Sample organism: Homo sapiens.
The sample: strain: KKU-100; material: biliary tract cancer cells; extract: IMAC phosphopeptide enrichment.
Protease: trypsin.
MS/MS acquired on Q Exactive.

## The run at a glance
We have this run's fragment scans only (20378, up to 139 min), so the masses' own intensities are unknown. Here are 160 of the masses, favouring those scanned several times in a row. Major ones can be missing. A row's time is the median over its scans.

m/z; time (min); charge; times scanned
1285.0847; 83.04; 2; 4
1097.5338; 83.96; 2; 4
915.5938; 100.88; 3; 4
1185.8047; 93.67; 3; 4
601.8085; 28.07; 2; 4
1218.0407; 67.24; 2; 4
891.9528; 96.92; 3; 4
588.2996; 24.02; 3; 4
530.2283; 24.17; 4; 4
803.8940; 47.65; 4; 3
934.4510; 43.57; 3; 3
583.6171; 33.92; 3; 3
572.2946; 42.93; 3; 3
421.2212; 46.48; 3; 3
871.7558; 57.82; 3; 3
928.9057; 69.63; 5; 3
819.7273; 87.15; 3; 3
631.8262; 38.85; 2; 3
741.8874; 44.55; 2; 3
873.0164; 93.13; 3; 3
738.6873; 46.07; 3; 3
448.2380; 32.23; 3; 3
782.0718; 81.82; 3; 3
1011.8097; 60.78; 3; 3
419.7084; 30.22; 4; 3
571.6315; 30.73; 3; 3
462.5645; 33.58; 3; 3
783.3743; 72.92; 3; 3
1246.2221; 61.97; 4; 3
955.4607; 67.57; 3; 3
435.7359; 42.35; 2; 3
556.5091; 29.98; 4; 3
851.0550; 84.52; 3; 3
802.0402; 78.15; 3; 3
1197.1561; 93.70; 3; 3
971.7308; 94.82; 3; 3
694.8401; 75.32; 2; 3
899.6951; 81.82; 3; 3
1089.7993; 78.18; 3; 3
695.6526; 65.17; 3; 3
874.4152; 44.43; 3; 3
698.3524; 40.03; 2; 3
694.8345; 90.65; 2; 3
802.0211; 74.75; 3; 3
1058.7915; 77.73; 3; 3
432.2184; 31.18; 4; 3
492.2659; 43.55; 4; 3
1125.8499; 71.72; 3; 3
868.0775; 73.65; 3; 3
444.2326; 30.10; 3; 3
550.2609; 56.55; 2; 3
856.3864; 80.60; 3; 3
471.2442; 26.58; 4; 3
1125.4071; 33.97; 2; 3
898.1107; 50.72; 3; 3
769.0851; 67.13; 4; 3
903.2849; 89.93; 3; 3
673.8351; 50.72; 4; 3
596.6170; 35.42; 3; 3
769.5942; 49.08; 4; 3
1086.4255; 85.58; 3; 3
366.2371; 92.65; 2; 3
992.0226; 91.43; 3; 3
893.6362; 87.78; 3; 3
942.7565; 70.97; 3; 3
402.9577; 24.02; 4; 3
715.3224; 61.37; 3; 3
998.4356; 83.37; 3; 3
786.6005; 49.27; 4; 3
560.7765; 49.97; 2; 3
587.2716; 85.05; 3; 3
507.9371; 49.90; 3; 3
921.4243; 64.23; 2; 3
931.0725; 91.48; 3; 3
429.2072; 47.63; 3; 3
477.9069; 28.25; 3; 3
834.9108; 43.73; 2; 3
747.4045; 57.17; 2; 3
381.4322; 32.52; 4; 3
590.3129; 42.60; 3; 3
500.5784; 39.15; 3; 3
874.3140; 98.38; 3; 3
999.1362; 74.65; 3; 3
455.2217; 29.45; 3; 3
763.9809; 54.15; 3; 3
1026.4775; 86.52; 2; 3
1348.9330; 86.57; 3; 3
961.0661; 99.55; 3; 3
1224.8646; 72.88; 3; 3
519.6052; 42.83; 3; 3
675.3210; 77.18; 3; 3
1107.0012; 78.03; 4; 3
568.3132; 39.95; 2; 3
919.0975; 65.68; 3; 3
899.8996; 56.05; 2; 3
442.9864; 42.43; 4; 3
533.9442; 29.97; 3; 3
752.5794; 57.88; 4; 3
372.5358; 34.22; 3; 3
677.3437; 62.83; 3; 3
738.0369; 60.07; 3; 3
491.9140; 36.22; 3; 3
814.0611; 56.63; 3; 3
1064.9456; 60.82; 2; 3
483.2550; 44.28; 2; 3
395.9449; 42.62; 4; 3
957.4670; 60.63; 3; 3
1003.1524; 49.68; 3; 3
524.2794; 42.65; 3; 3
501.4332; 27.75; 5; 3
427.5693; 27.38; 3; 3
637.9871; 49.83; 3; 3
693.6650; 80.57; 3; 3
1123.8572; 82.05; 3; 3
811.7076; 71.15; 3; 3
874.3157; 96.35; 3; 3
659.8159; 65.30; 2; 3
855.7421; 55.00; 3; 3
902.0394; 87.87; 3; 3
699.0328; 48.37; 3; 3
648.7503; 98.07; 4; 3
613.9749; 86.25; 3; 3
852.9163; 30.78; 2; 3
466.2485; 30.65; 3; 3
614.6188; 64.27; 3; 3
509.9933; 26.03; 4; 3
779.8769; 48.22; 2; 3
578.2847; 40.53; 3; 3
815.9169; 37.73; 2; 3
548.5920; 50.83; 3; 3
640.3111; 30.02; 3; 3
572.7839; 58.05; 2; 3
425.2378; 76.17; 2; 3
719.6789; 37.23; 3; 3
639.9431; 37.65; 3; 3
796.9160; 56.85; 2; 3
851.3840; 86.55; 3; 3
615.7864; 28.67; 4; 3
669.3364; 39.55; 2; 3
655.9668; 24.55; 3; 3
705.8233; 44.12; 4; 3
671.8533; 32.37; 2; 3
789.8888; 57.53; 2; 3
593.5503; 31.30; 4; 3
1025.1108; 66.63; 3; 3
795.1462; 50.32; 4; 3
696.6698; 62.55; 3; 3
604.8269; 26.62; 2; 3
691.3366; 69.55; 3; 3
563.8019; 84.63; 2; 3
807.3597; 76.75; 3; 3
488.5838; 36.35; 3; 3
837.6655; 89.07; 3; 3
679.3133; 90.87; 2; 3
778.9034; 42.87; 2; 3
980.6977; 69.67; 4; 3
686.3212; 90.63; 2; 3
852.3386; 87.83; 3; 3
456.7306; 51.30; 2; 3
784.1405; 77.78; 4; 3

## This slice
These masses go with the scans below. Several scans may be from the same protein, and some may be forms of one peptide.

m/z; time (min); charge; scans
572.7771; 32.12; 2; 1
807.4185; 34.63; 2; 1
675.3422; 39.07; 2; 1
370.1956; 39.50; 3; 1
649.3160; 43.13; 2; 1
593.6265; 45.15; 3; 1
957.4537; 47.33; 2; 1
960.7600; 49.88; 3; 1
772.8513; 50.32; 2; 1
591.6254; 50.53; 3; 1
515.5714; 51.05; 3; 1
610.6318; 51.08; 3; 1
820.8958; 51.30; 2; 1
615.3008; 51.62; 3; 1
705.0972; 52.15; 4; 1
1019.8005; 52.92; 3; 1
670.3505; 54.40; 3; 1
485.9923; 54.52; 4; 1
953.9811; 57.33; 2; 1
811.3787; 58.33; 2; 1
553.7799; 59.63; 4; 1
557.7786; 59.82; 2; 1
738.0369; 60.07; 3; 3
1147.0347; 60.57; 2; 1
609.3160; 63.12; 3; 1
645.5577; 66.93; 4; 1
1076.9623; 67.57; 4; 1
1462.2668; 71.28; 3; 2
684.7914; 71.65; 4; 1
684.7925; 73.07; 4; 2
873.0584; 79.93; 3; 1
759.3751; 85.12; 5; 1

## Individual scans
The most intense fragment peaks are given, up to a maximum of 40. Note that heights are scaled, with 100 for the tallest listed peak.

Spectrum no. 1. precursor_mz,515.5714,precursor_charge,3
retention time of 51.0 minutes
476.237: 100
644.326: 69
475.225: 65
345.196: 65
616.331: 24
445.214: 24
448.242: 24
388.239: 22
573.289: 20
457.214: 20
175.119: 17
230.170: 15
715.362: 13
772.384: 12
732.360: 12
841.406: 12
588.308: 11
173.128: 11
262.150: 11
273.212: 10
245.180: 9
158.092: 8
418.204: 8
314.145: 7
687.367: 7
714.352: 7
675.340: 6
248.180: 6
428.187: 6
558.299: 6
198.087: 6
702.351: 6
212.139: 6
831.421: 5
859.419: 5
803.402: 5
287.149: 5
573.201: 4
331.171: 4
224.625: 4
Explained peaks: 175.119 -> y1, 262.150 -> y2, 573.201 -> y5, 345.196 -> b1, 476.237 -> b2, 573.289 -> b3, 644.326 -> b4, 715.362 -> b5, 772.384 -> b6, 859.419 -> b7, 158.092 -> y1-NH3, 331.171 -> y3-H3PO4, 418.204 -> y4-H3PO4, 475.225 -> y5-H3PO4, 588.308 -> y6-H3PO4, 675.340 -> y7-H3PO4, 732.360 -> y8-H3PO4, 803.402 -> y9-H3PO4, 841.406 -> b7-H2O, 448.242 -> a2, 616.331 -> a4, 687.367 -> a5, 831.421 -> a7, 230.170 -> cleaved tag
Peptide candidates: {"[+229.1629]-DMPAAGSLGSS[+79.9663]SR": "possible", "[+229.1629]-DMPAAGSLGSSS[+79.9663]R": "unlikely", "[+229.1629]-DMPAAGSLGS[+79.9663]SSR": "unlikely"}
Protein: Protocadherin Fat 1 (FAT1, Q14517)

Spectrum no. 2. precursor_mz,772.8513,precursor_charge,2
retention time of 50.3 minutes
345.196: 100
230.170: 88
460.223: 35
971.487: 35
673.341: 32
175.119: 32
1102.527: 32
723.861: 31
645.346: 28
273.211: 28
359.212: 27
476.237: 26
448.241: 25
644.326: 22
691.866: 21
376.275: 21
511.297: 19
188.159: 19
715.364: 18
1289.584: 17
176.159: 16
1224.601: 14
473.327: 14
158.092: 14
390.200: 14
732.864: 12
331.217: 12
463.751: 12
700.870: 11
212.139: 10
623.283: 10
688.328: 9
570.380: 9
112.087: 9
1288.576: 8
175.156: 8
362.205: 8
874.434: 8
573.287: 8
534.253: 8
Explained peaks: 175.119 -> y1, 345.196 -> b1, 476.237 -> b2, 573.287 -> b3, 644.326 -> b4, 715.364 -> b5, 158.092 -> y1-NH3, 874.434 -> y10-H3PO4, 971.487 -> y11-H3PO4, 1102.527 -> y12-H3PO4, 448.241 -> a2, 723.861 -> p-H3PO4++, 112.087 -> R-NH3 immonium, 230.170 -> cleaved tag
Peptide candidates: {"[+229.1629]-DMPAAGS[+79.9663]LGSSSR": "unlikely", "[+229.1629]-DMPAAGSLGS[+79.9663]SSR": "unlikely", "[+229.1629]-DMPAAGSLGSSS[+79.9663]R": "unlikely", "[+229.1629]-DMPAAGSLGSS[+79.9663]SR": "unlikely"}
Protein: Protocadherin Fat 1 (FAT1, Q14517)

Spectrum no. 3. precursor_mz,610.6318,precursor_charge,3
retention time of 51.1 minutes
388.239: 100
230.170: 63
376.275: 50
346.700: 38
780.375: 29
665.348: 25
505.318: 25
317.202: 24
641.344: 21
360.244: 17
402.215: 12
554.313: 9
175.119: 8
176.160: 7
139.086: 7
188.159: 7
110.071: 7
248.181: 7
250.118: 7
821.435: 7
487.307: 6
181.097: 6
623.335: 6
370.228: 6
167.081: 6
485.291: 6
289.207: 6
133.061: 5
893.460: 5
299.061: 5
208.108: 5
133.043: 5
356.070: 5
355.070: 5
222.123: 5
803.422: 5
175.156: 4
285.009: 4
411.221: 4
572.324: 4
Explained peaks: 376.275 -> y1, 505.318 -> y2, 665.348 -> y3, 780.375 -> y4, 893.460 -> y5, 317.202 -> b1, 388.239 -> b2, 485.291 -> b3, 572.324 -> b4, 487.307 -> y2-H2O, 370.228 -> b2-H2O, 554.313 -> b4-H2O, 641.344 -> b5-H3PO4, 289.207 -> a1, 360.244 -> a2, 133.043 -> C(cam) immonium, 230.170 -> cleaved tag
Peptide candidates: {"[+229.1629]-SAPSS[+79.9663]PTLDC[+57.0215]EK[+229.1629]": "probable"}
Protein: Nuclear distribution protein nudE-like 1 (NDEL1, Q9GZM8)

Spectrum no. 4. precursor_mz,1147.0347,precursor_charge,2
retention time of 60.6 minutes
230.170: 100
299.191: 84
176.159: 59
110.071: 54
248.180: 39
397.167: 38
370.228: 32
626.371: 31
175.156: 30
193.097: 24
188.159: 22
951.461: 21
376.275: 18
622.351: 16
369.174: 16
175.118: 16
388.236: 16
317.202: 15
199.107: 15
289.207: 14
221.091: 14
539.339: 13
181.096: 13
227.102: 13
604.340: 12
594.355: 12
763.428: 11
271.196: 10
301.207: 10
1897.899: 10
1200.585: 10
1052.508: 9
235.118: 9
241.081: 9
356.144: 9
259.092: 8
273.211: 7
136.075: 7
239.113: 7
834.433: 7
Explained peaks: 175.118 -> y1, 951.461 -> y8, 1052.508 -> y9, 397.167 -> b1, 369.174 -> a1, 110.071 -> H immonium, 230.170 -> cleaved tag
Peptide candidates: {"[+229.1629]-S[+79.9663]PPSSSEIFTPAHEENVR": "probable"}
Protein: Mapk-regulated corepressor-interacting protein 1 (MCRIP1, C9JLW8)

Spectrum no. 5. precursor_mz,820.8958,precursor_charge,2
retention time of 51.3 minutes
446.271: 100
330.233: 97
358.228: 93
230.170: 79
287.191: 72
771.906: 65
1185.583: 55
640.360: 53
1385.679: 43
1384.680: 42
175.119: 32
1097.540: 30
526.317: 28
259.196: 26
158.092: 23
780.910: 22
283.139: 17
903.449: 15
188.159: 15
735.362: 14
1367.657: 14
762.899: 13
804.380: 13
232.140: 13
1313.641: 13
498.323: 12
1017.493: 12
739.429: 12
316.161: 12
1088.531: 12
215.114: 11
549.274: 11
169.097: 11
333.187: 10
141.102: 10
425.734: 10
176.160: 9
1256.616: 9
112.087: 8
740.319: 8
Explained peaks: 175.119 -> y1, 232.140 -> y2, 333.187 -> y3, 446.271 -> y4, 735.362 -> y7, 287.191 -> b1, 358.228 -> b2, 526.317 -> b4, 640.360 -> b5, 739.429 -> b6, 158.092 -> y1-NH3, 215.114 -> y2-NH3, 316.161 -> y3-NH3, 804.380 -> y8-H3PO4, 903.449 -> y9-H3PO4, 1017.493 -> y10-H3PO4, 1088.531 -> y11-H3PO4, 1185.583 -> y12-H3PO4, 1256.616 -> y13-H3PO4, 1097.540 -> b10-H3PO4, 259.196 -> a1, 330.233 -> a2, 498.323 -> a4, 771.906 -> p-H3PO4++, 141.102 -> int(AP-CO), 169.097 -> int(AP), 283.139 -> int(PAN), 112.087 -> R-NH3 immonium, 230.170 -> cleaved tag
Peptide candidates: {"[+229.1629]-GAPANVS[+79.9663]SSDLTGR": "probable"}
Protein: Casein kinase I isoform epsilon (CSNK1E, P49674)

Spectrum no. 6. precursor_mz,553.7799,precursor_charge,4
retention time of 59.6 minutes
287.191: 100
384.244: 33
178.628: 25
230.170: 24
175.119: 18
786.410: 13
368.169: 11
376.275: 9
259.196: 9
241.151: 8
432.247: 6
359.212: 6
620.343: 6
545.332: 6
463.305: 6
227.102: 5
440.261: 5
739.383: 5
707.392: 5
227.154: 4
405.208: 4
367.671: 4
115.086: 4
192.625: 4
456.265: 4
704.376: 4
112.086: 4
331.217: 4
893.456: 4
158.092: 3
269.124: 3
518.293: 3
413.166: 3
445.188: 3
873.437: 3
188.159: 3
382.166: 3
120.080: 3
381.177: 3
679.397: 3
Explained peaks: 175.119 -> y1, 405.208 -> y3, 518.293 -> y4, 786.410 -> y7, 287.191 -> b1, 384.244 -> b2, 707.392 -> b5, 893.456 -> b7, 158.092 -> y1-NH3, 704.376 -> y13-H3PO4++, 259.196 -> a1, 679.397 -> a5, 227.102 -> int(PE), 269.124 -> int(PGN), 413.166 -> int(PEAD), 112.086 -> R-NH3 immonium, 230.170 -> cleaved tag
Peptide candidates: {"[+229.1629]-GPPPEADLPRS[+79.9663]PGNLTER": "probable"}
Protein: Sharpin (SHARPIN, Q9H0F6)

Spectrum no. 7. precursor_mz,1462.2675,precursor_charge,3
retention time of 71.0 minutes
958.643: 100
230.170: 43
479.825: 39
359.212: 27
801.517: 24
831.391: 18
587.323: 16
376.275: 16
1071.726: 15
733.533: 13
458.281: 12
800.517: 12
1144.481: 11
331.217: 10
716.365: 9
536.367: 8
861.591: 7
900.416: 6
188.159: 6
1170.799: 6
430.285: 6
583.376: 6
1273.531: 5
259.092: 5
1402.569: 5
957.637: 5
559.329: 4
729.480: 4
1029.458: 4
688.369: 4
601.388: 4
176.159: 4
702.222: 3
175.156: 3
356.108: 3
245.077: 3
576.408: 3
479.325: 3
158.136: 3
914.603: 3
Explained peaks: 376.275 -> y1, 733.533 -> y2, 861.591 -> y3, 958.643 -> y4, 479.825 -> y4++, 1071.726 -> y5, 536.367 -> y5++, 1170.799 -> y6, 359.212 -> b1, 458.281 -> b2, 587.323 -> b3, 716.365 -> b4, 831.391 -> b5, 900.416 -> b6-H3PO4, 1029.458 -> b7-H3PO4, 1144.481 -> b8-H3PO4, 1273.531 -> b9-H3PO4, 1402.569 -> b10-H3PO4, 331.217 -> a1, 430.285 -> a2, 559.329 -> a3, 688.369 -> a4, 245.077 -> int(ED), 259.092 -> int(EE), 583.376 -> int(PQK[+229.1629]), 230.170 -> cleaved tag
Peptide candidates: {"[+229.1629]-EVEEDS[+79.9663]EDEEM[+15.9949]S[+79.9663]EDEEDDS[+79.9663]SGEEVVIPQK[+229.1629]K[+229.1629]": "possible", "[+229.1629]-EVEEDS[+79.9663]EDEEM[+15.9949]S[+79.9663]EDEEDDSS[+79.9663]GEEVVIPQK[+229.1629]K[+229.1629]": "unlikely", "[+229.1629]-EVEEDS[+79.9663]EDEEM[+15.9949]SEDEEDDS[+79.9663]S[+79.9663]GEEVVIPQK[+229.1629]K[+229.1629]": "unlikely"}
Protein: Nucleolin (NCL, P19338)

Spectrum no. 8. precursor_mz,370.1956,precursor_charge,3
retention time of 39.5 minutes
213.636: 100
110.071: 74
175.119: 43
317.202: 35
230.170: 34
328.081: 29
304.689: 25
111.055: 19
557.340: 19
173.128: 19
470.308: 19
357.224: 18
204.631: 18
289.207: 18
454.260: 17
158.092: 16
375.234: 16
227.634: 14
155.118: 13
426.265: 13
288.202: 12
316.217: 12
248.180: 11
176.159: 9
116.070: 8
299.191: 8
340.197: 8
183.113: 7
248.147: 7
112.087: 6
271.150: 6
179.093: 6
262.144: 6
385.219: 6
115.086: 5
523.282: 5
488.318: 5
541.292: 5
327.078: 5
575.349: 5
Explained peaks: 175.119 -> y1, 288.202 -> y2, 317.202 -> b1, 454.260 -> b2, 227.634 -> b2++, 541.292 -> b3, 271.150 -> b3++, 158.092 -> y1-NH3, 357.224 -> y3-H3PO4, 470.308 -> y4-H3PO4, 557.340 -> y5-H3PO4, 523.282 -> b3-H2O, 262.144 -> b3-H2O++, 289.207 -> a1, 426.265 -> a2, 110.071 -> H immonium, 112.087 -> R-NH3 immonium, 230.170 -> cleaved tag
Peptide candidates: {"[+229.1629]-SHSLS[+79.9663]IR": "possible", "[+229.1629]-SHS[+79.9663]LSIR": "possible"}
Protein: WD repeat-containing protein 37 (WDR37, Q9Y2I8)

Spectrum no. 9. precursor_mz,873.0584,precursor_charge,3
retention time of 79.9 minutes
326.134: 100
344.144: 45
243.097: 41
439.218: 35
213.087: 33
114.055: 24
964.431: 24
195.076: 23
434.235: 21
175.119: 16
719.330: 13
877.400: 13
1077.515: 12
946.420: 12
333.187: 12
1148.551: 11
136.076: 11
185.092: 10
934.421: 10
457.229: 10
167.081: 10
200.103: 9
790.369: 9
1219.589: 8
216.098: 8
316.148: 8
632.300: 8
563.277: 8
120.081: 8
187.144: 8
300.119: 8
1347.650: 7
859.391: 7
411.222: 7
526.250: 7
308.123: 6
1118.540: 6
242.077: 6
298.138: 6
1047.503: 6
Explained peaks: 175.119 -> y1, 333.187 -> y3, 434.235 -> y4, 563.277 -> y5, 114.055 -> b1, 243.097 -> b2, 344.144 -> b3, 457.229 -> b4, 632.300 -> y6-H3PO4, 719.330 -> y7-H3PO4, 790.369 -> y8-H3PO4, 877.400 -> y9-H3PO4, 964.431 -> y10-H3PO4, 1077.515 -> y11-H3PO4, 1148.551 -> y12-H3PO4, 1219.589 -> y13-H3PO4, 1347.650 -> y15-H3PO4, 326.134 -> b3-H2O, 439.218 -> b4-H2O, 526.250 -> b5-H2O, 316.148 -> a3, 200.103 -> int(GAA), 216.098 -> int(SGA)
Peptide candidates: {"[+42.0106]-AETLSGLGDSGAAGAAALSSASS[+79.9663]ETGTR": "probable", "[+42.0106]-AETLSGLGDSGAAGAAALSSAS[+79.9663]SETGTR": "unlikely"}
Protein: Scaffold attachment factor B1 (SAFB, Q15424)

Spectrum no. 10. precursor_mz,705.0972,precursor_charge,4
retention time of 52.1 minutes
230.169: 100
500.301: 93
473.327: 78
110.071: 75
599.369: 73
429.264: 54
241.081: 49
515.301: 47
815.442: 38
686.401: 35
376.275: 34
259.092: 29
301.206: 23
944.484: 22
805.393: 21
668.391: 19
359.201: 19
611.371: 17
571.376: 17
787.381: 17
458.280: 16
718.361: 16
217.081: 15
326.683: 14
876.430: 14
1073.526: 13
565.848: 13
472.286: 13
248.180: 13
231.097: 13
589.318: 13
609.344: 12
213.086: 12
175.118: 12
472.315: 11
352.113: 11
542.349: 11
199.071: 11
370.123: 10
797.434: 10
Explained peaks: 376.275 -> y1, 473.327 -> y2, 301.206 -> b1, 429.264 -> b2, 500.301 -> b3, 599.369 -> b4, 686.401 -> b5, 815.442 -> b6, 944.484 -> b7, 1073.526 -> b8, 542.349 -> y3-H3PO4, 565.848 -> y7-H3PO4++, 668.391 -> b5-H2O, 797.434 -> b6-H2O, 571.376 -> a4, 199.071 -> int(SE-H2O), 217.081 -> int(SE), 231.097 -> int(EE-CO), 241.081 -> int(EE-H2O), 259.092 -> int(EE), 230.169 -> cleaved tag
Peptide candidates: {"[+229.1629]-AQAVSEEEEEEEGK[+229.1629]SSS[+79.9663]PK[+229.1629]": "probable", "[+229.1629]-AQAVSEEEEEEEGK[+229.1629]SS[+79.9663]SPK[+229.1629]": "unlikely"}
Protein: ATP-dependent RNA helicase DDX24 (DDX24, Q9GZR7)

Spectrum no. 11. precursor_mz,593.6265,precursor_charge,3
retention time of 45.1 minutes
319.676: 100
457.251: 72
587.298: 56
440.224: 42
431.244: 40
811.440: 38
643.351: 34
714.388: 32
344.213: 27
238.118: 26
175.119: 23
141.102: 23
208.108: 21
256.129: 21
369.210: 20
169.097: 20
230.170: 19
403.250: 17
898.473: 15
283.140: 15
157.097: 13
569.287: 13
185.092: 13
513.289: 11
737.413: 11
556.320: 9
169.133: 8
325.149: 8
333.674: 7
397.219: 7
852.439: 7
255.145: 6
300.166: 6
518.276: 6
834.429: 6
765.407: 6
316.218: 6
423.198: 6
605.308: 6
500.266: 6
Explained peaks: 175.119 -> y1, 457.251 -> y4, 556.320 -> y5, 643.351 -> y6, 714.388 -> y7, 811.440 -> y8, 898.473 -> y9, 344.213 -> b1, 431.244 -> b2, 518.276 -> b3, 440.224 -> y4-NH3, 397.219 -> y8-H2O++, 500.266 -> b3-H2O, 587.298 -> b4-H3PO4, 316.218 -> a1, 403.250 -> a2, 141.102 -> int(PA-CO), 157.097 -> int(SP-CO), 169.097 -> int(PA), 185.092 -> int(SP), 238.118 -> int(SPA-H2O), 256.129 -> int(SPA), 283.140 -> int(PGQ), 230.170 -> cleaved tag
Peptide candidates: {"[+229.1629]-NSSS[+79.9663]PVSPASVPGQR": "likely", "[+229.1629]-NSSSPVS[+79.9663]PASVPGQR": "unlikely"}
Protein: Probable E3 ubiquitin-protein ligase IRF2BPL (IRF2BPL, Q9H1B7)

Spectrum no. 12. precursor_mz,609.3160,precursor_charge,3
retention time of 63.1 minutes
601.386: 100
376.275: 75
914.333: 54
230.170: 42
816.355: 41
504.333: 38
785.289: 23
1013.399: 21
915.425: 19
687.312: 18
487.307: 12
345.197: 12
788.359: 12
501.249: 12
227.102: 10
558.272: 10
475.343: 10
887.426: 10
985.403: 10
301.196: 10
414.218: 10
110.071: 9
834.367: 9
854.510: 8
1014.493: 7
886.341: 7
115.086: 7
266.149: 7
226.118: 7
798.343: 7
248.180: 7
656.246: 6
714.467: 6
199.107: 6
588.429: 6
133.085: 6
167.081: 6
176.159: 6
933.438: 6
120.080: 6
Explained peaks: 376.275 -> y1, 504.333 -> y2, 601.386 -> y3, 301.196 -> y3++, 714.467 -> y4, 345.197 -> b1, 656.246 -> b4, 785.289 -> b5, 914.333 -> b6, 1013.399 -> b7, 487.307 -> y2-NH3, 414.218 -> b2-H3PO4, 501.249 -> b3-H3PO4, 558.272 -> b4-H3PO4, 687.312 -> b5-H3PO4, 816.355 -> b6-H3PO4, 915.425 -> b7-H3PO4, 1014.493 -> b8-H3PO4, 886.341 -> a6, 985.403 -> a7, 226.118 -> int(PQ), 230.170 -> cleaved tag
Peptide candidates: {"[+229.1629]-DS[+79.9663]SGEEVVIPQK[+229.1629]": "likely", "[+229.1629]-DSS[+79.9663]GEEVVIPQK[+229.1629]": "unlikely"}
Protein: Nucleolin (NCL, P19338)

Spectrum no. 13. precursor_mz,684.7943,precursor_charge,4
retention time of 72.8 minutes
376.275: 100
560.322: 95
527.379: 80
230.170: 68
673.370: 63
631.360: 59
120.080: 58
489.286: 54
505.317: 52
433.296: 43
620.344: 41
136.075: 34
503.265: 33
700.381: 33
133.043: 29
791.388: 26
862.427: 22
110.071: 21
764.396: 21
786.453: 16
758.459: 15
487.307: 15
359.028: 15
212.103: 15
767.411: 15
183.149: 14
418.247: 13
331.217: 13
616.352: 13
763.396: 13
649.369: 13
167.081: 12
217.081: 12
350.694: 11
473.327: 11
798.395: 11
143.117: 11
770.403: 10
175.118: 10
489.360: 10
Explained peaks: 376.275 -> y1, 505.317 -> y2, 620.344 -> y3, 767.411 -> y4, 331.217 -> b1, 418.247 -> b2, 489.286 -> b3, 560.322 -> b4, 631.360 -> b5, 791.388 -> b6, 862.427 -> b7, 487.307 -> y2-H2O, 763.396 -> a6, 120.080 -> F immonium, 133.043 -> C(cam) immonium, 230.170 -> cleaved tag
Peptide candidates: {"[+229.1629]-TSAAAC[+57.0215]AVT[+79.9663]DLS[+79.9663]DDSDFDEK[+229.1629]": "possible", "[+229.1629]-TSAAAC[+57.0215]AVT[+79.9663]DLSDDS[+79.9663]DFDEK[+229.1629]": "unlikely", "[+229.1629]-TSAAAC[+57.0215]AVTDLS[+79.9663]DDS[+79.9663]DFDEK[+229.1629]": "unlikely"}
Protein: Something about silencing protein 10 (UTP3, Q9NQZ2)

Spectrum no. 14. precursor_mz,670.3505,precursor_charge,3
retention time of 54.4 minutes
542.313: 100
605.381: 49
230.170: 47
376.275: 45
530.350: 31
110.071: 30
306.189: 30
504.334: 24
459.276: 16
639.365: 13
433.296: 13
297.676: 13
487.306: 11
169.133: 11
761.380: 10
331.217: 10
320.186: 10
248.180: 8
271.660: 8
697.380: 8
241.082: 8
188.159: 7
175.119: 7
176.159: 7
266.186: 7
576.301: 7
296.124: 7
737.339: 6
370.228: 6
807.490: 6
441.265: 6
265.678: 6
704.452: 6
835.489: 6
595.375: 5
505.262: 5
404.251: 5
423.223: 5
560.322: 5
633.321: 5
Explained peaks: 376.275 -> y1, 504.334 -> y2, 605.381 -> y3, 704.452 -> y4, 331.217 -> b1, 459.276 -> b2, 737.339 -> b4, 487.306 -> y2-NH3, 441.265 -> b2-H2O, 542.313 -> b3-H3PO4, 639.365 -> b4-H3PO4, 835.489 -> b6-H3PO4, 423.223 -> int(PPVE), 230.170 -> cleaved tag
Peptide candidates: {"[+229.1629]-TQT[+79.9663]PPVEENVTQK[+229.1629]": "confident"}
Protein: tRNA N(3)-cytidine methyltransferase METTL2B (METTL2B, Q6P1Q9)

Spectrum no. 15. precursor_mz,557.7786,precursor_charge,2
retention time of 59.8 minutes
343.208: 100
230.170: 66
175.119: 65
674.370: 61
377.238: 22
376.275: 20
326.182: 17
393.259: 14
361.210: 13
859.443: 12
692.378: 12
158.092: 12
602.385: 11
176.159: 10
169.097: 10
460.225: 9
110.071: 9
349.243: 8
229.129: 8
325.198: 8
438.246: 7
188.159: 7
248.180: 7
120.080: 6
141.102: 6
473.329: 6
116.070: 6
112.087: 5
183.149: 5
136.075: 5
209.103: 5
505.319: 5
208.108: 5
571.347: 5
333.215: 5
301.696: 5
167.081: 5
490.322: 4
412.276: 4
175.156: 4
Explained peaks: 175.119 -> y1, 343.208 -> y3, 377.238 -> b1, 490.322 -> b2, 158.092 -> y1-NH3, 229.129 -> y2-NH3, 325.198 -> y3-H2O, 326.182 -> y3-NH3, 674.370 -> b4-H3PO4, 349.243 -> a1, 141.102 -> int(PA-CO), 169.097 -> int(PA), 112.087 -> R-NH3 immonium, 120.080 -> F immonium, 230.170 -> cleaved tag
Peptide candidates: {"[+229.1629]-FLS[+79.9663]DPAR": "probable"}
Protein: tRNA N(3)-cytidine methyltransferase METTL2B (METTL2B, Q6P1Q9)

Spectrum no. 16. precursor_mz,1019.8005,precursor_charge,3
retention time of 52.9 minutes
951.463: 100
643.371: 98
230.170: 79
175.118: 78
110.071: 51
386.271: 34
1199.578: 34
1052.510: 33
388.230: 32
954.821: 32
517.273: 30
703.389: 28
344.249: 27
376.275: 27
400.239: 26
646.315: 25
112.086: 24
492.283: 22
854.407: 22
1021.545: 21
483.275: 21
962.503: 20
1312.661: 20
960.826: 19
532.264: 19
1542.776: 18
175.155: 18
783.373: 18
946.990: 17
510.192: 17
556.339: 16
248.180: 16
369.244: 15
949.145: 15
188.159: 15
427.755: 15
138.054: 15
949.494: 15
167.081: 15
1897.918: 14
Explained peaks: 175.118 -> y1, 388.230 -> y3, 517.273 -> y4, 646.315 -> y5, 783.373 -> y6, 854.407 -> y7, 951.463 -> y8, 1052.510 -> y9, 1199.578 -> y10, 1312.661 -> y11, 386.271 -> b1, 556.339 -> b3-H2O, 643.371 -> b4-H3PO4, 532.264 -> b7-H3PO4++, 510.192 -> int(HEEN), 110.071 -> H immonium, 112.086 -> R-NH3 immonium, 230.170 -> cleaved tag
Peptide candidates: {"[+229.1629]-RTSS[+79.9663]PRS[+79.9663]PPSSSEIFTPAHEENVR": "possible", "[+229.1629]-RTSS[+79.9663]PRSPPSSS[+79.9663]EIFTPAHEENVR": "unlikely", "[+229.1629]-RTSS[+79.9663]PRSPPSS[+79.9663]SEIFTPAHEENVR": "unlikely", "[+229.1629]-RTS[+79.9663]SPRS[+79.9663]PPSSSEIFTPAHEENVR": "unlikely"}
Protein: Mapk-regulated corepressor-interacting protein 1 (MCRIP1, C9JLW8), if the peptide is right

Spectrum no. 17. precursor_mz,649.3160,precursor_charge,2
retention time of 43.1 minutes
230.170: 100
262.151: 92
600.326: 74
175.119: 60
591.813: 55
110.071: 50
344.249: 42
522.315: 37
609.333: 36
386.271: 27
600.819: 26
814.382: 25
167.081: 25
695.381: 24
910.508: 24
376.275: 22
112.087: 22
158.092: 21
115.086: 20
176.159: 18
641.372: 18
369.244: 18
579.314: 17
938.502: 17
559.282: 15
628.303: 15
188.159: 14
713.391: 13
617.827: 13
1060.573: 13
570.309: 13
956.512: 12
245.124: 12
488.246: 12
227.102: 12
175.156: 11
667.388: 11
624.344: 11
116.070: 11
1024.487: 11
Explained peaks: 175.119 -> y1, 262.151 -> y2, 488.246 -> y4, 559.282 -> y5, 386.271 -> b1, 158.092 -> y1-NH3, 245.124 -> y2-NH3, 628.303 -> y6-H3PO4, 814.382 -> y7-H3PO4, 641.372 -> b3-H3PO4, 938.502 -> b6-H3PO4, 600.326 -> p-H3PO4++, 112.087 -> R-NH3 immonium, 230.170 -> cleaved tag
Peptide candidates: {"[+229.1629]-RWS[+79.9663]APESR": "confident"}
Protein: Ataxin-1 (ATXN1, P54253)

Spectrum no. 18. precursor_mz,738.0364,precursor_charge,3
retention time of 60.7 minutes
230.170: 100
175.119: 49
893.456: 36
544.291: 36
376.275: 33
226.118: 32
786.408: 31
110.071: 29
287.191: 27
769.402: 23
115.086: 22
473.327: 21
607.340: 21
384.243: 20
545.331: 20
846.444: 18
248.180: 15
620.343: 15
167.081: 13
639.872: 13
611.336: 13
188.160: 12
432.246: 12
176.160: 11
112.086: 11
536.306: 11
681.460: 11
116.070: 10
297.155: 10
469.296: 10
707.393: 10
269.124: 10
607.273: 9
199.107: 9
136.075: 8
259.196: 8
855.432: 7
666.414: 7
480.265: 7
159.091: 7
The same neutral mass as scan 6, in a different charge state. Shared peaks include that scan's b1, b2, b5, b7, y1 and y7.
Explained peaks: 175.119 -> y1, 786.408 -> y7, 287.191 -> b1, 384.243 -> b2, 707.393 -> b5, 893.456 -> b7, 855.432 -> y8-H3PO4, 611.336 -> y11-H3PO4++, 259.196 -> a1, 269.124 -> int(PGN), 607.273 -> int(PPPEAD), 112.086 -> R-NH3 immonium, 230.170 -> cleaved tag
Peptide candidates: {"[+229.1629]-GPPPEADLPRS[+79.9663]PGNLTER": "probable"}
Protein: Sharpin (SHARPIN, Q9H0F6)

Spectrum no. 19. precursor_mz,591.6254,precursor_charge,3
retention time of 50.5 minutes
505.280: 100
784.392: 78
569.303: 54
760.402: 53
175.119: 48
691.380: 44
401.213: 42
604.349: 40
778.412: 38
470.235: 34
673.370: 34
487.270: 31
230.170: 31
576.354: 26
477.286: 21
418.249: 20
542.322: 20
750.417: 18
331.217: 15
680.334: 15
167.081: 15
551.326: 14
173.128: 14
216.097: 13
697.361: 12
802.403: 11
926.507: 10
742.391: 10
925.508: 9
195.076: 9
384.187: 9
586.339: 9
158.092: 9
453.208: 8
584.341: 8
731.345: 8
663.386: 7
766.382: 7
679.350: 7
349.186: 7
Explained peaks: 175.119 -> y1, 401.213 -> y3, 331.217 -> b1, 418.249 -> b2, 505.280 -> b3, 604.349 -> b4, 691.380 -> b5, 778.412 -> b6, 158.092 -> y1-NH3, 384.187 -> y3-NH3, 470.235 -> y4-H3PO4, 569.303 -> y5-H3PO4, 697.361 -> y6-H3PO4, 349.186 -> y6-H3PO4++, 784.392 -> y7-H3PO4, 487.270 -> b3-H2O, 586.339 -> b4-H2O, 673.370 -> b5-H2O, 760.402 -> b6-H2O, 477.286 -> a3, 576.354 -> a4, 663.386 -> a5, 750.417 -> a6, 216.097 -> int(SQ), 230.170 -> cleaved tag
Peptide candidates: {"[+229.1629]-TSSVSSISQVS[+79.9663]PER": "confident"}
Protein: Phosphatidylinositol 4-kinase alpha (PI4KA, P42356)

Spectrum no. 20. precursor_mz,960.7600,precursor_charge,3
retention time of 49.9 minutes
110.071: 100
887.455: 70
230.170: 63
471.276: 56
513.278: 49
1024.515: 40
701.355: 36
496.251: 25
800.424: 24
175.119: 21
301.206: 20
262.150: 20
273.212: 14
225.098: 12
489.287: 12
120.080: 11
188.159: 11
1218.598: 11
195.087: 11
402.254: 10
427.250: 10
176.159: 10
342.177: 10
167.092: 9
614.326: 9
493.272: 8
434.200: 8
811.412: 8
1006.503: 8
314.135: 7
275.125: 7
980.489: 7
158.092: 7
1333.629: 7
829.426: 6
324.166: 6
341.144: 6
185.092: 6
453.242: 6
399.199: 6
Explained peaks: 175.119 -> y1, 262.150 -> y2, 513.278 -> y5, 614.326 -> y6, 701.355 -> y7, 800.424 -> y8, 887.455 -> y9, 1024.515 -> y10, 1218.598 -> y12, 1333.629 -> y13, 301.206 -> b1, 402.254 -> b2, 489.287 -> b3, 158.092 -> y1-NH3, 342.177 -> y3-NH3, 399.199 -> y4-NH3, 496.251 -> y5-NH3, 1006.503 -> y10-H2O, 471.276 -> b3-H2O, 829.426 -> b7-H3PO4, 273.212 -> a1, 167.092 -> int(GH-CO), 185.092 -> int(SP), 195.087 -> int(GH), 225.098 -> int(HS), 275.125 -> int(HH), 324.166 -> int(HSV), 110.071 -> H immonium, 120.080 -> F immonium, 230.170 -> cleaved tag
Peptide candidates: {"[+229.1629]-ATSPS[+79.9663]SSVSGDFDDGHHSVSTPGPSR": "unlikely", "[+229.1629]-ATS[+79.9663]PSSSVSGDFDDGHHSVSTPGPSR": "unlikely", "[+229.1629]-ATSPSS[+79.9663]SVSGDFDDGHHSVSTPGPSR": "unlikely", "[+229.1629]-ATSPSSS[+79.9663]VSGDFDDGHHSVSTPGPSR": "unlikely"}
Protein: Protein polybromo-1 (PBRM1, Q86U86)

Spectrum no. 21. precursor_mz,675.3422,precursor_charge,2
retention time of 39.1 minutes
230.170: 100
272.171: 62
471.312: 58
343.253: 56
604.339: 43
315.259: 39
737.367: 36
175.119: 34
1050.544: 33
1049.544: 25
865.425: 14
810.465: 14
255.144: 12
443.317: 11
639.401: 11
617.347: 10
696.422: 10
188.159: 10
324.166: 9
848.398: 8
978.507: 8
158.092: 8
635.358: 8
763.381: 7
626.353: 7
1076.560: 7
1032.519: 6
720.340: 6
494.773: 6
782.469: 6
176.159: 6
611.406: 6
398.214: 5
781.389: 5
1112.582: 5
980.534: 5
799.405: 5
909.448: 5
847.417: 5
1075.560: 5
Explained peaks: 175.119 -> y1, 272.171 -> y2, 343.253 -> b1, 471.312 -> b2, 639.401 -> b4, 696.422 -> b5, 810.465 -> b6, 158.092 -> y1-NH3, 255.144 -> y2-NH3, 781.389 -> y8-H3PO4, 909.448 -> y9-H3PO4, 980.534 -> b8-H3PO4, 315.259 -> a1, 443.317 -> a2, 611.406 -> a4, 782.469 -> a6, 626.353 -> p-H3PO4++, 230.170 -> cleaved tag
Peptide candidates: {"[+229.1629]-IQPAGNTS[+79.9663]PR": "probable"}
Protein: Casein kinase I isoform epsilon (CSNK1E, P49674)

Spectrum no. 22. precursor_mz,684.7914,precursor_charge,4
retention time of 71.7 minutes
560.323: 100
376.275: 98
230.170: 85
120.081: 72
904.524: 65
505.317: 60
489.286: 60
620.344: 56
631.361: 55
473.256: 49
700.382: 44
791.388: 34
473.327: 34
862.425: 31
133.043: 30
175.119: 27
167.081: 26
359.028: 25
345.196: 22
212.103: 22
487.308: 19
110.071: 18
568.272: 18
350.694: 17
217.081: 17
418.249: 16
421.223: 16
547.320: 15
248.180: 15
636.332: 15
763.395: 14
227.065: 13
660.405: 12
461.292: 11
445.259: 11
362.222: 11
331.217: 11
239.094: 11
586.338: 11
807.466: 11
Explained peaks: 376.275 -> y1, 505.317 -> y2, 620.344 -> y3, 331.217 -> b1, 418.249 -> b2, 489.286 -> b3, 560.323 -> b4, 631.361 -> b5, 791.388 -> b6, 862.425 -> b7, 487.308 -> y2-H2O, 461.292 -> a3, 763.395 -> a6, 120.081 -> F immonium, 133.043 -> C(cam) immonium, 230.170 -> cleaved tag
Peptide candidates: {"[+229.1629]-TSAAAC[+57.0215]AVT[+79.9663]DLS[+79.9663]DDSDFDEK[+229.1629]": "possible", "[+229.1629]-TSAAAC[+57.0215]AVT[+79.9663]DLSDDS[+79.9663]DFDEK[+229.1629]": "unlikely", "[+229.1629]-TSAAAC[+57.0215]AVTDLS[+79.9663]DDS[+79.9663]DFDEK[+229.1629]": "unlikely"}
Protein: Something about silencing protein 10 (UTP3, Q9NQZ2)

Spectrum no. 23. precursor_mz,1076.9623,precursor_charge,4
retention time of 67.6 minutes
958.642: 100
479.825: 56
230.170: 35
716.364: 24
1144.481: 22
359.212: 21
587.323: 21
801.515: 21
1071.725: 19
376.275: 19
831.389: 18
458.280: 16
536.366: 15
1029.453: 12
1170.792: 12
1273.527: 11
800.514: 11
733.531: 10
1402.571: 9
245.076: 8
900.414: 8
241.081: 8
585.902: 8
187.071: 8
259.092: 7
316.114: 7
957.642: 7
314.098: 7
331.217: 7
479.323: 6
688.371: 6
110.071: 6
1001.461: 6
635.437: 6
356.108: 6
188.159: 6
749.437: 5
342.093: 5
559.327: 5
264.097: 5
Explained peaks: 376.275 -> y1, 733.531 -> y2, 958.642 -> y4, 479.825 -> y4++, 1071.725 -> y5, 536.366 -> y5++, 1170.792 -> y6, 585.902 -> y6++, 635.437 -> y7++, 359.212 -> b1, 458.280 -> b2, 587.323 -> b3, 716.364 -> b4, 831.389 -> b5, 900.414 -> b6-H3PO4, 1029.453 -> b7-H3PO4, 1144.481 -> b8-H3PO4, 1273.527 -> b9-H3PO4, 1402.571 -> b10-H3PO4, 331.217 -> a1, 559.327 -> a3, 688.371 -> a4, 187.071 -> int(GE), 241.081 -> int(EE-H2O), 245.076 -> int(ED), 259.092 -> int(EE), 316.114 -> int(GEE), 230.170 -> cleaved tag
Peptide candidates: {"[+229.1629]-EVEEDS[+79.9663]EDEEM[+15.9949]S[+79.9663]EDEEDDSSGEEVVIPQK[+229.1629]K[+229.1629]": "possible", "[+229.1629]-EVEEDS[+79.9663]EDEEM[+15.9949]SEDEEDDS[+79.9663]SGEEVVIPQK[+229.1629]K[+229.1629]": "unlikely", "[+229.1629]-EVEEDS[+79.9663]EDEEM[+15.9949]SEDEEDDSS[+79.9663]GEEVVIPQK[+229.1629]K[+229.1629]": "unlikely"}
Protein: Nucleolin (NCL, P19338)

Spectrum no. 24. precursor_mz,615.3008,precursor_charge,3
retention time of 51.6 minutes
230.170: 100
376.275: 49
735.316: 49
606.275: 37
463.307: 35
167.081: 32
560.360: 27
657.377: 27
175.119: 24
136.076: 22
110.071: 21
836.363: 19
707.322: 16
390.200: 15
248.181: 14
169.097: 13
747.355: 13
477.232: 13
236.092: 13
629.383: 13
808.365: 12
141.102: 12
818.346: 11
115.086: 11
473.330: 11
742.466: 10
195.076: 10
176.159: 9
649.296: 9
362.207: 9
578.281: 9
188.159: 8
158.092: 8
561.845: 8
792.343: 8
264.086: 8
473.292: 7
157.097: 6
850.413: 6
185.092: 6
Explained peaks: 376.275 -> y1, 463.307 -> y2, 560.360 -> y3, 390.200 -> b1, 477.232 -> b2, 606.275 -> b3, 735.316 -> b4, 836.363 -> b5, 629.383 -> y4-H3PO4, 742.466 -> y5-H3PO4, 818.346 -> b5-H2O, 362.207 -> a1, 578.281 -> a3, 707.322 -> a4, 808.365 -> a5, 141.102 -> int(PA-CO), 157.097 -> int(PS-CO), 167.081 -> int(PS-H2O), 169.097 -> int(PA), 185.092 -> int(PS), 230.170 -> cleaved tag
Peptide candidates: {"[+229.1629]-C[+57.0215]SEETPAIS[+79.9663]PSK[+229.1629]": "confident"}
Protein: Isoform 2 of Deoxyuridine 5'-triphosphate nucleotidohydrolase, mitochondrial (DUT, P33316-2)

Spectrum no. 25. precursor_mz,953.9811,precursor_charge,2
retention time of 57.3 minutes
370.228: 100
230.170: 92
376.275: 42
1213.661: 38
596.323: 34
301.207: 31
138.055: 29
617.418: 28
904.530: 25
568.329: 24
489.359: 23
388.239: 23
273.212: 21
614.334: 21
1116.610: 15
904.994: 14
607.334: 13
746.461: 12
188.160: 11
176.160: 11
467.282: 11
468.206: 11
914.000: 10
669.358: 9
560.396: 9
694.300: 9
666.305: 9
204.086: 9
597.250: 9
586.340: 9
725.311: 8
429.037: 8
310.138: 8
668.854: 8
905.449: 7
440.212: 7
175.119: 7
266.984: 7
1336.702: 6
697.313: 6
Explained peaks: 376.275 -> y1, 489.359 -> y2, 560.396 -> y3, 617.418 -> y4, 746.461 -> y5, 904.530 -> y7, 1116.610 -> y9, 1213.661 -> y10, 607.334 -> y10++, 301.207 -> b1, 468.206 -> b2, 694.300 -> b4, 370.228 -> b2-H3PO4, 467.282 -> b3-H3PO4, 596.323 -> b4-H3PO4, 905.449 -> b7-H3PO4, 273.212 -> a1, 440.212 -> a2, 666.305 -> a4, 904.994 -> p-H3PO4++, 310.138 -> int(PPD), 597.250 -> int(PPDSAE), 230.170 -> cleaved tag
Peptide candidates: {"[+229.1629]-AS[+79.9663]PEPPDSAEGALK[+229.1629]": "confident"}
Protein: Probable E3 ubiquitin-protein ligase IRF2BPL (IRF2BPL, Q9H1B7)

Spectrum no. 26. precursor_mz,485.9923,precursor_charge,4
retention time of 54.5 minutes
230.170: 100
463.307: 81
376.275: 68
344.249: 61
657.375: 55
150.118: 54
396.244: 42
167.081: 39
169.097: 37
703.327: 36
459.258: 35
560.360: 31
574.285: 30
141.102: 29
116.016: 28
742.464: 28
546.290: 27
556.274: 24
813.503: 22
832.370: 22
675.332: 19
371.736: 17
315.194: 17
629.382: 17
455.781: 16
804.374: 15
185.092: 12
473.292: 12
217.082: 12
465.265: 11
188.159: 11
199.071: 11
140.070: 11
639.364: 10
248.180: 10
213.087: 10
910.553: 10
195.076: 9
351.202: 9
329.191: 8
Compared with scan 24, the neutral mass is about 97.06 Da heavier. Recurring here: scan 24's y1, y2 and y3. Moved by the same mass: that scan's b2 to 574.285 (b3 here), b3 to 703.327 (b4 here), b4 to 832.370 (b5 here).
Explained peaks: 376.275 -> y1, 463.307 -> y2, 560.360 -> y3, 574.285 -> b3, 703.327 -> b4, 832.370 -> b5, 629.382 -> y4-H3PO4, 315.194 -> y4-H3PO4++, 742.464 -> y5-H3PO4, 371.736 -> y5-H3PO4++, 813.503 -> y6-H3PO4, 910.553 -> y7-H3PO4, 455.781 -> y7-H3PO4++, 675.332 -> y10-H2O++, 556.274 -> b3-H2O, 459.258 -> a2, 546.290 -> a3, 804.374 -> a5, 141.102 -> int(PA-CO), 167.081 -> int(PS-H2O), 169.097 -> int(PA), 185.092 -> int(PS), 199.071 -> int(SE-H2O), 217.082 -> int(SE), 230.170 -> cleaved tag
Peptide candidates: {"[+229.1629]-PC[+57.0215]SEETPAIS[+79.9663]PSK[+229.1629]": "confident"}
Protein: Isoform 2 of Deoxyuridine 5'-triphosphate nucleotidohydrolase, mitochondrial (DUT, P33316-2)

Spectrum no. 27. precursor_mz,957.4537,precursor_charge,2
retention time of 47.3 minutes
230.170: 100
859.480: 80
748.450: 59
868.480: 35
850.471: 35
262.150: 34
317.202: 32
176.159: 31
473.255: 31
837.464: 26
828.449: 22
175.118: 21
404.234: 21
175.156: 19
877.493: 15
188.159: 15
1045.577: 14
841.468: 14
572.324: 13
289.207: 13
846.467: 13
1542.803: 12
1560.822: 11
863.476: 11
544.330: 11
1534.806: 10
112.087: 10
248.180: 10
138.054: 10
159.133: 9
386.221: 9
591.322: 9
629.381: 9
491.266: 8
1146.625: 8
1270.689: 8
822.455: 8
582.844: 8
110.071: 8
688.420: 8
Explained peaks: 175.118 -> y1, 262.150 -> y2, 748.450 -> y4, 863.476 -> y5, 317.202 -> b1, 404.234 -> b2, 1045.577 -> y7-H3PO4, 1146.625 -> y8-H3PO4, 386.221 -> b2-H2O, 473.255 -> b3-H3PO4, 572.324 -> b4-H3PO4, 289.207 -> a1, 112.087 -> R-NH3 immonium, 230.170 -> cleaved tag
Peptide candidates: {"[+229.1629]-SSS[+79.9663]VTS[+79.9663]IDK[+229.1629]ESR": "possible", "[+229.1629]-SSSVT[+79.9663]S[+79.9663]IDK[+229.1629]ESR": "unlikely"}
Protein: Syntaxin-binding protein 5 (STXBP5, Q5T5C0)

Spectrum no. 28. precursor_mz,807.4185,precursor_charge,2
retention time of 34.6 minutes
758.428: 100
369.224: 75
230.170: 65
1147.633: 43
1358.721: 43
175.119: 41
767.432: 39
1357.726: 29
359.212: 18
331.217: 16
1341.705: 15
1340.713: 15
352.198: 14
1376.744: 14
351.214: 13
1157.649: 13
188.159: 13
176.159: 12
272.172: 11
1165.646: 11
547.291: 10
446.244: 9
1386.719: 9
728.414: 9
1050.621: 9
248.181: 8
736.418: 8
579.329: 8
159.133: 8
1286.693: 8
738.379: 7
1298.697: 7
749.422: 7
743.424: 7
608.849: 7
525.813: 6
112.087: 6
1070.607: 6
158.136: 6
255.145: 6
Explained peaks: 175.119 -> y1, 272.172 -> y2, 369.224 -> y3, 359.212 -> b1, 446.244 -> b2, 547.291 -> b3, 255.145 -> y2-NH3, 351.214 -> y3-H2O, 352.198 -> y3-NH3, 1070.607 -> y8-H3PO4, 1157.649 -> y9-H3PO4, 579.329 -> y9-H3PO4++, 1147.633 -> b7-H3PO4, 331.217 -> a1, 758.428 -> p-H3PO4++, 112.087 -> R-NH3 immonium, 230.170 -> cleaved tag
Peptide candidates: {"[+229.1629]-ESTSSK[+229.1629]S[+79.9663]PPR": "probable"}
Protein: General transcription factor II-I (GTF2I, P78347)

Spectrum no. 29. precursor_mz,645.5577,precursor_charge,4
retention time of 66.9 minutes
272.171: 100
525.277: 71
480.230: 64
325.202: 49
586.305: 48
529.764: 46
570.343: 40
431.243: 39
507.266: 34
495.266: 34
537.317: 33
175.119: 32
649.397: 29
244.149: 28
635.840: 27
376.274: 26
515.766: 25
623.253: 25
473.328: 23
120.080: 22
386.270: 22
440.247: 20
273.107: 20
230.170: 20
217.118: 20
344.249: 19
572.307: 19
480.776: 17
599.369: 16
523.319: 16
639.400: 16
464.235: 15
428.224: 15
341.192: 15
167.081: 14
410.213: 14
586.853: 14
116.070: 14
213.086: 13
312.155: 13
Explained peaks: 175.119 -> y1, 272.171 -> y2, 623.253 -> y5, 386.270 -> b1, 480.230 -> b6++, 529.764 -> b7++, 586.305 -> b8++, 635.840 -> b9++, 341.192 -> y3-H3PO4, 428.224 -> y4-H3PO4, 525.277 -> y5-H3PO4, 649.397 -> b4-H3PO4, 325.202 -> b4-H3PO4++, 431.243 -> b6-H3PO4++, 480.776 -> b7-H3PO4++, 537.317 -> b8-H3PO4++, 586.853 -> b9-H3PO4++, 213.086 -> int(PD), 312.155 -> int(PDV), 230.170 -> cleaved tag
Peptide candidates: {"[+229.1629]-RPPS[+79.9663]PDVIVLSDNEQPSS[+79.9663]PR": "probable"}
Protein: Transcriptional repressor p66-alpha (GATAD2A, Q86YP4)

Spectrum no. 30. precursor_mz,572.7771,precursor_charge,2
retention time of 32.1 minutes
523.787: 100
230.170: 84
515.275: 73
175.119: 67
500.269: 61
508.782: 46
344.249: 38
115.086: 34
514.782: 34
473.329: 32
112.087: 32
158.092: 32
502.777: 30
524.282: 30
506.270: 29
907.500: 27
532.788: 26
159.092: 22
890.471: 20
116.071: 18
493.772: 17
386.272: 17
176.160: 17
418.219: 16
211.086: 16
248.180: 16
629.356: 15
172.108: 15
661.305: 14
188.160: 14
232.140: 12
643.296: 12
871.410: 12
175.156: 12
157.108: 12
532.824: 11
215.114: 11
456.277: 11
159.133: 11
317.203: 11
Explained peaks: 175.119 -> y1, 232.140 -> y2, 418.219 -> y3, 386.272 -> b1, 157.108 -> y1-H2O, 158.092 -> y1-NH3, 215.114 -> y2-NH3, 661.305 -> y6-H3PO4, 456.277 -> b2-NH3, 629.356 -> b4-H3PO4, 523.787 -> p-H3PO4++, 112.087 -> R-NH3 immonium, 159.092 -> W immonium, 230.170 -> cleaved tag
Peptide candidates: {"[+229.1629]-RSSS[+79.9663]WGR": "possible", "[+229.1629]-RSS[+79.9663]SWGR": "unlikely"}
Protein: Ral GTPase-activating protein subunit alpha-2 (RALGAPA2, Q2PPJ7) (or a close relative), if the peptide is right

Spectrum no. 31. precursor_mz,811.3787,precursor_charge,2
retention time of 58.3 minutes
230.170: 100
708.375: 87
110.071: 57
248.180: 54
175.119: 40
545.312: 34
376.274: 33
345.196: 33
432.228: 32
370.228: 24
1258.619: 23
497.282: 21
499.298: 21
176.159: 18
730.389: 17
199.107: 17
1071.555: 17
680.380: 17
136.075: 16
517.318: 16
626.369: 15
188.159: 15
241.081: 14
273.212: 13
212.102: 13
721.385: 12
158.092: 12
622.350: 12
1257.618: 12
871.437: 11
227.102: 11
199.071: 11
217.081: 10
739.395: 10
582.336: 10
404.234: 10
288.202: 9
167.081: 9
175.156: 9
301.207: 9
Explained peaks: 175.119 -> y1, 288.202 -> y2, 499.298 -> y4, 345.196 -> b1, 432.228 -> b2, 545.312 -> b3, 708.375 -> b4, 158.092 -> y1-NH3, 582.336 -> y5-CH4SO, 404.234 -> a2, 517.318 -> a3, 680.380 -> a4, 136.075 -> Y immonium, 230.170 -> cleaved tag
Peptide candidates: {"[+229.1629]-DSLYTS[+79.9663]M[+15.9949]PNLR": "likely", "[+229.1629]-DSLYT[+79.9663]SM[+15.9949]PNLR": "unlikely"}
Protein: Adhesion G protein-coupled receptor L2 (ADGRL2, O95490)

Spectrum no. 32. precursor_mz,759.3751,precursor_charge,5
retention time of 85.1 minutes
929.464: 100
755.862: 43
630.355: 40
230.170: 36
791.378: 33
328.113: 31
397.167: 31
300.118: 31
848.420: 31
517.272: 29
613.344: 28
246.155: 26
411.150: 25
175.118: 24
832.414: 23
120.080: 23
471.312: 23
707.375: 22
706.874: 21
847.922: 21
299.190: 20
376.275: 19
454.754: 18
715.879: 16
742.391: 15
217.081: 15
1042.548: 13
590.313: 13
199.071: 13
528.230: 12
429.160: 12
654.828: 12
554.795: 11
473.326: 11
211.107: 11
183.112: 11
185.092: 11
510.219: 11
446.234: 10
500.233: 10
Explained peaks: 175.118 -> y1, 246.155 -> y2, 446.234 -> y4, 517.272 -> y5, 630.355 -> y6, 832.414 -> y8, 929.464 -> y9, 1042.548 -> y10, 397.167 -> b1, 454.754 -> b4++, 554.795 -> b6++, 590.313 -> b7++, 654.828 -> b8++, 755.862 -> b10++, 791.378 -> b11++, 847.922 -> b12++, 706.874 -> b10-H3PO4++, 742.391 -> b11-H3PO4++, 185.092 -> int(PS), 199.071 -> int(ES-H2O), 217.081 -> int(ES), 300.118 -> int(PSD), 328.113 -> int(PDD), 429.160 -> int(PDDT), 528.230 -> int(PDDTV), 230.170 -> cleaved tag, 707.375 -> b10-H3PO4++ M+1, 848.420 -> b12++ M+1
Peptide candidates: {"[+229.1629]-S[+79.9663]PGK[+229.1629]AEAESDALPDDTVIESEALPSDIAAEAR": "confident"}
Protein: ATP-dependent RNA helicase DDX24 (DDX24, Q9GZR7)

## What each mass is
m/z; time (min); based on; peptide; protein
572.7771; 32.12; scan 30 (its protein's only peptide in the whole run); [+229.1629]-RSSS[+79.9663]WGR (uncertain); RALGAPA2 (or a close relative), if the peptide is right (rests on one peptide)
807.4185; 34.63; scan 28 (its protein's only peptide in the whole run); [+229.1629]-ESTSSK[+229.1629]S[+79.9663]PPR; GTF2I (rests on one peptide)
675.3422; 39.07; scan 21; [+229.1629]-IQPAGNTS[+79.9663]PR; CSNK1E
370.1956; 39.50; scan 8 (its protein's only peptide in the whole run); [+229.1629]-SHSLS[+79.9663]IR (site uncertain); WDR37 (rests on one peptide)
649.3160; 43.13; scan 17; [+229.1629]-RWS[+79.9663]APESR; ATXN1
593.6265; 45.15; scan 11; [+229.1629]-NSSS[+79.9663]PVSPASVPGQR (site uncertain); IRF2BPL
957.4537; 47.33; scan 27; [+229.1629]-SSS[+79.9663]VTS[+79.9663]IDK[+229.1629]ESR (site uncertain); STXBP5
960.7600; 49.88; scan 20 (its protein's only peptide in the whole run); [+229.1629]-ATSPS[+79.9663]SSVSGDFDDGHHSVSTPGPSR (site uncertain); PBRM1 (rests on one peptide)
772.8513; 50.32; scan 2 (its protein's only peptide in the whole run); [+229.1629]-DMPAAGS[+79.9663]LGSSSR (site uncertain); FAT1 (rests on one peptide)
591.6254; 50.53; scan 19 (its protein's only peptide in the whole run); [+229.1629]-TSSVSSISQVS[+79.9663]PER; PI4KA (rests on one peptide)
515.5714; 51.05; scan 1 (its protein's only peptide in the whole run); [+229.1629]-DMPAAGSLGSS[+79.9663]SR (site uncertain); FAT1 (rests on one peptide)
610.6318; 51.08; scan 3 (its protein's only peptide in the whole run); [+229.1629]-SAPSS[+79.9663]PTLDC[+57.0215]EK[+229.1629]; NDEL1 (rests on one peptide)
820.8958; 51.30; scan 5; [+229.1629]-GAPANVS[+79.9663]SSDLTGR; CSNK1E
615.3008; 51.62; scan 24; [+229.1629]-C[+57.0215]SEETPAIS[+79.9663]PSK[+229.1629]; DUT
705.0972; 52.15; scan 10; [+229.1629]-AQAVSEEEEEEEGK[+229.1629]SSS[+79.9663]PK[+229.1629] (site uncertain); DDX24
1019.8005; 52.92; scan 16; [+229.1629]-RTSS[+79.9663]PRS[+79.9663]PPSSSEIFTPAHEENVR (only a guess); MCRIP1, if the peptide is right
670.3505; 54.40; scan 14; [+229.1629]-TQT[+79.9663]PPVEENVTQK[+229.1629]; METTL2B
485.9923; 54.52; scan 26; [+229.1629]-PC[+57.0215]SEETPAIS[+79.9663]PSK[+229.1629]; DUT
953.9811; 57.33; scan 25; [+229.1629]-AS[+79.9663]PEPPDSAEGALK[+229.1629]; IRF2BPL
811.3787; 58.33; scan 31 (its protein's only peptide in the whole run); [+229.1629]-DSLYTS[+79.9663]M[+15.9949]PNLR (site uncertain); ADGRL2 (rests on one peptide)
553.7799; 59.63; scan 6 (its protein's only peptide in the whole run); [+229.1629]-GPPPEADLPRS[+79.9663]PGNLTER; SHARPIN (rests on one peptide)
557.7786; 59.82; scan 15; [+229.1629]-FLS[+79.9663]DPAR; METTL2B
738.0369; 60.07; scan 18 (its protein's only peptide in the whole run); [+229.1629]-GPPPEADLPRS[+79.9663]PGNLTER; SHARPIN (rests on one peptide)
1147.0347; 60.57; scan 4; [+229.1629]-S[+79.9663]PPSSSEIFTPAHEENVR; MCRIP1
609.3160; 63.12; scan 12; [+229.1629]-DS[+79.9663]SGEEVVIPQK[+229.1629] (site uncertain); NCL
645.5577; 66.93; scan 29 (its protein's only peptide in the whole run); [+229.1629]-RPPS[+79.9663]PDVIVLSDNEQPSS[+79.9663]PR; GATAD2A (rests on one peptide)
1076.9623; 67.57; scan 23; [+229.1629]-EVEEDS[+79.9663]EDEEM[+15.9949]S[+79.9663]EDEEDDSSGEEVVIPQK[+229.1629]K[+229.1629] (site uncertain); NCL
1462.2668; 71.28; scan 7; [+229.1629]-EVEEDS[+79.9663]EDEEM[+15.9949]S[+79.9663]EDEEDDS[+79.9663]SGEEVVIPQK[+229.1629]K[+229.1629] (site uncertain); NCL
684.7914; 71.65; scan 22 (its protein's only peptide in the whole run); [+229.1629]-TSAAAC[+57.0215]AVT[+79.9663]DLS[+79.9663]DDSDFDEK[+229.1629] (site uncertain); UTP3 (rests on one peptide)
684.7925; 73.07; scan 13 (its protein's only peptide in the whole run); [+229.1629]-TSAAAC[+57.0215]AVT[+79.9663]DLS[+79.9663]DDSDFDEK[+229.1629] (site uncertain); UTP3 (rests on one peptide)
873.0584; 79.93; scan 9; [+42.0106]-AETLSGLGDSGAAGAAALSSASS[+79.9663]ETGTR (site uncertain); SAFB
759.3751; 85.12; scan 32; [+229.1629]-S[+79.9663]PGK[+229.1629]AEAESDALPDDTVIESEALPSDIAAEAR; DDX24

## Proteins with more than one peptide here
- Scans 5 and 21: 2 peptides of Casein kinase I isoform epsilon (CSNK1E, P49674). These scans cover residues 356-365 and 383-396 of its 416 residues.
- Scans 7, 12 and 23: 2 peptides of Nucleolin (NCL, P19338). These scans cover residues 23-52 of its 710 residues.
- Scans 10 and 32: 2 peptides of ATP-dependent RNA helicase DDX24 (DDX24, Q9GZR7). These scans cover residues 78-96 and 287-318 of its 859 residues.
- Scans 11 and 25: 2 peptides of Probable E3 ubiquitin-protein ligase IRF2BPL (IRF2BPL, Q9H1B7). These scans cover residues 546-559 and 656-670 of its 796 residues.
- Scans 14 and 15: 2 peptides of tRNA N(3)-cytidine methyltransferase METTL2B (METTL2B, Q6P1Q9). These scans cover residues 24-30 and 152-164 of its 378 residues.
- Scans 24 and 26: 2 peptides of Isoform 2 of Deoxyuridine 5'-triphosphate nucleotidohydrolase, mitochondrial (DUT, P33316-2). These scans cover residues 2-14 of its 164 residues.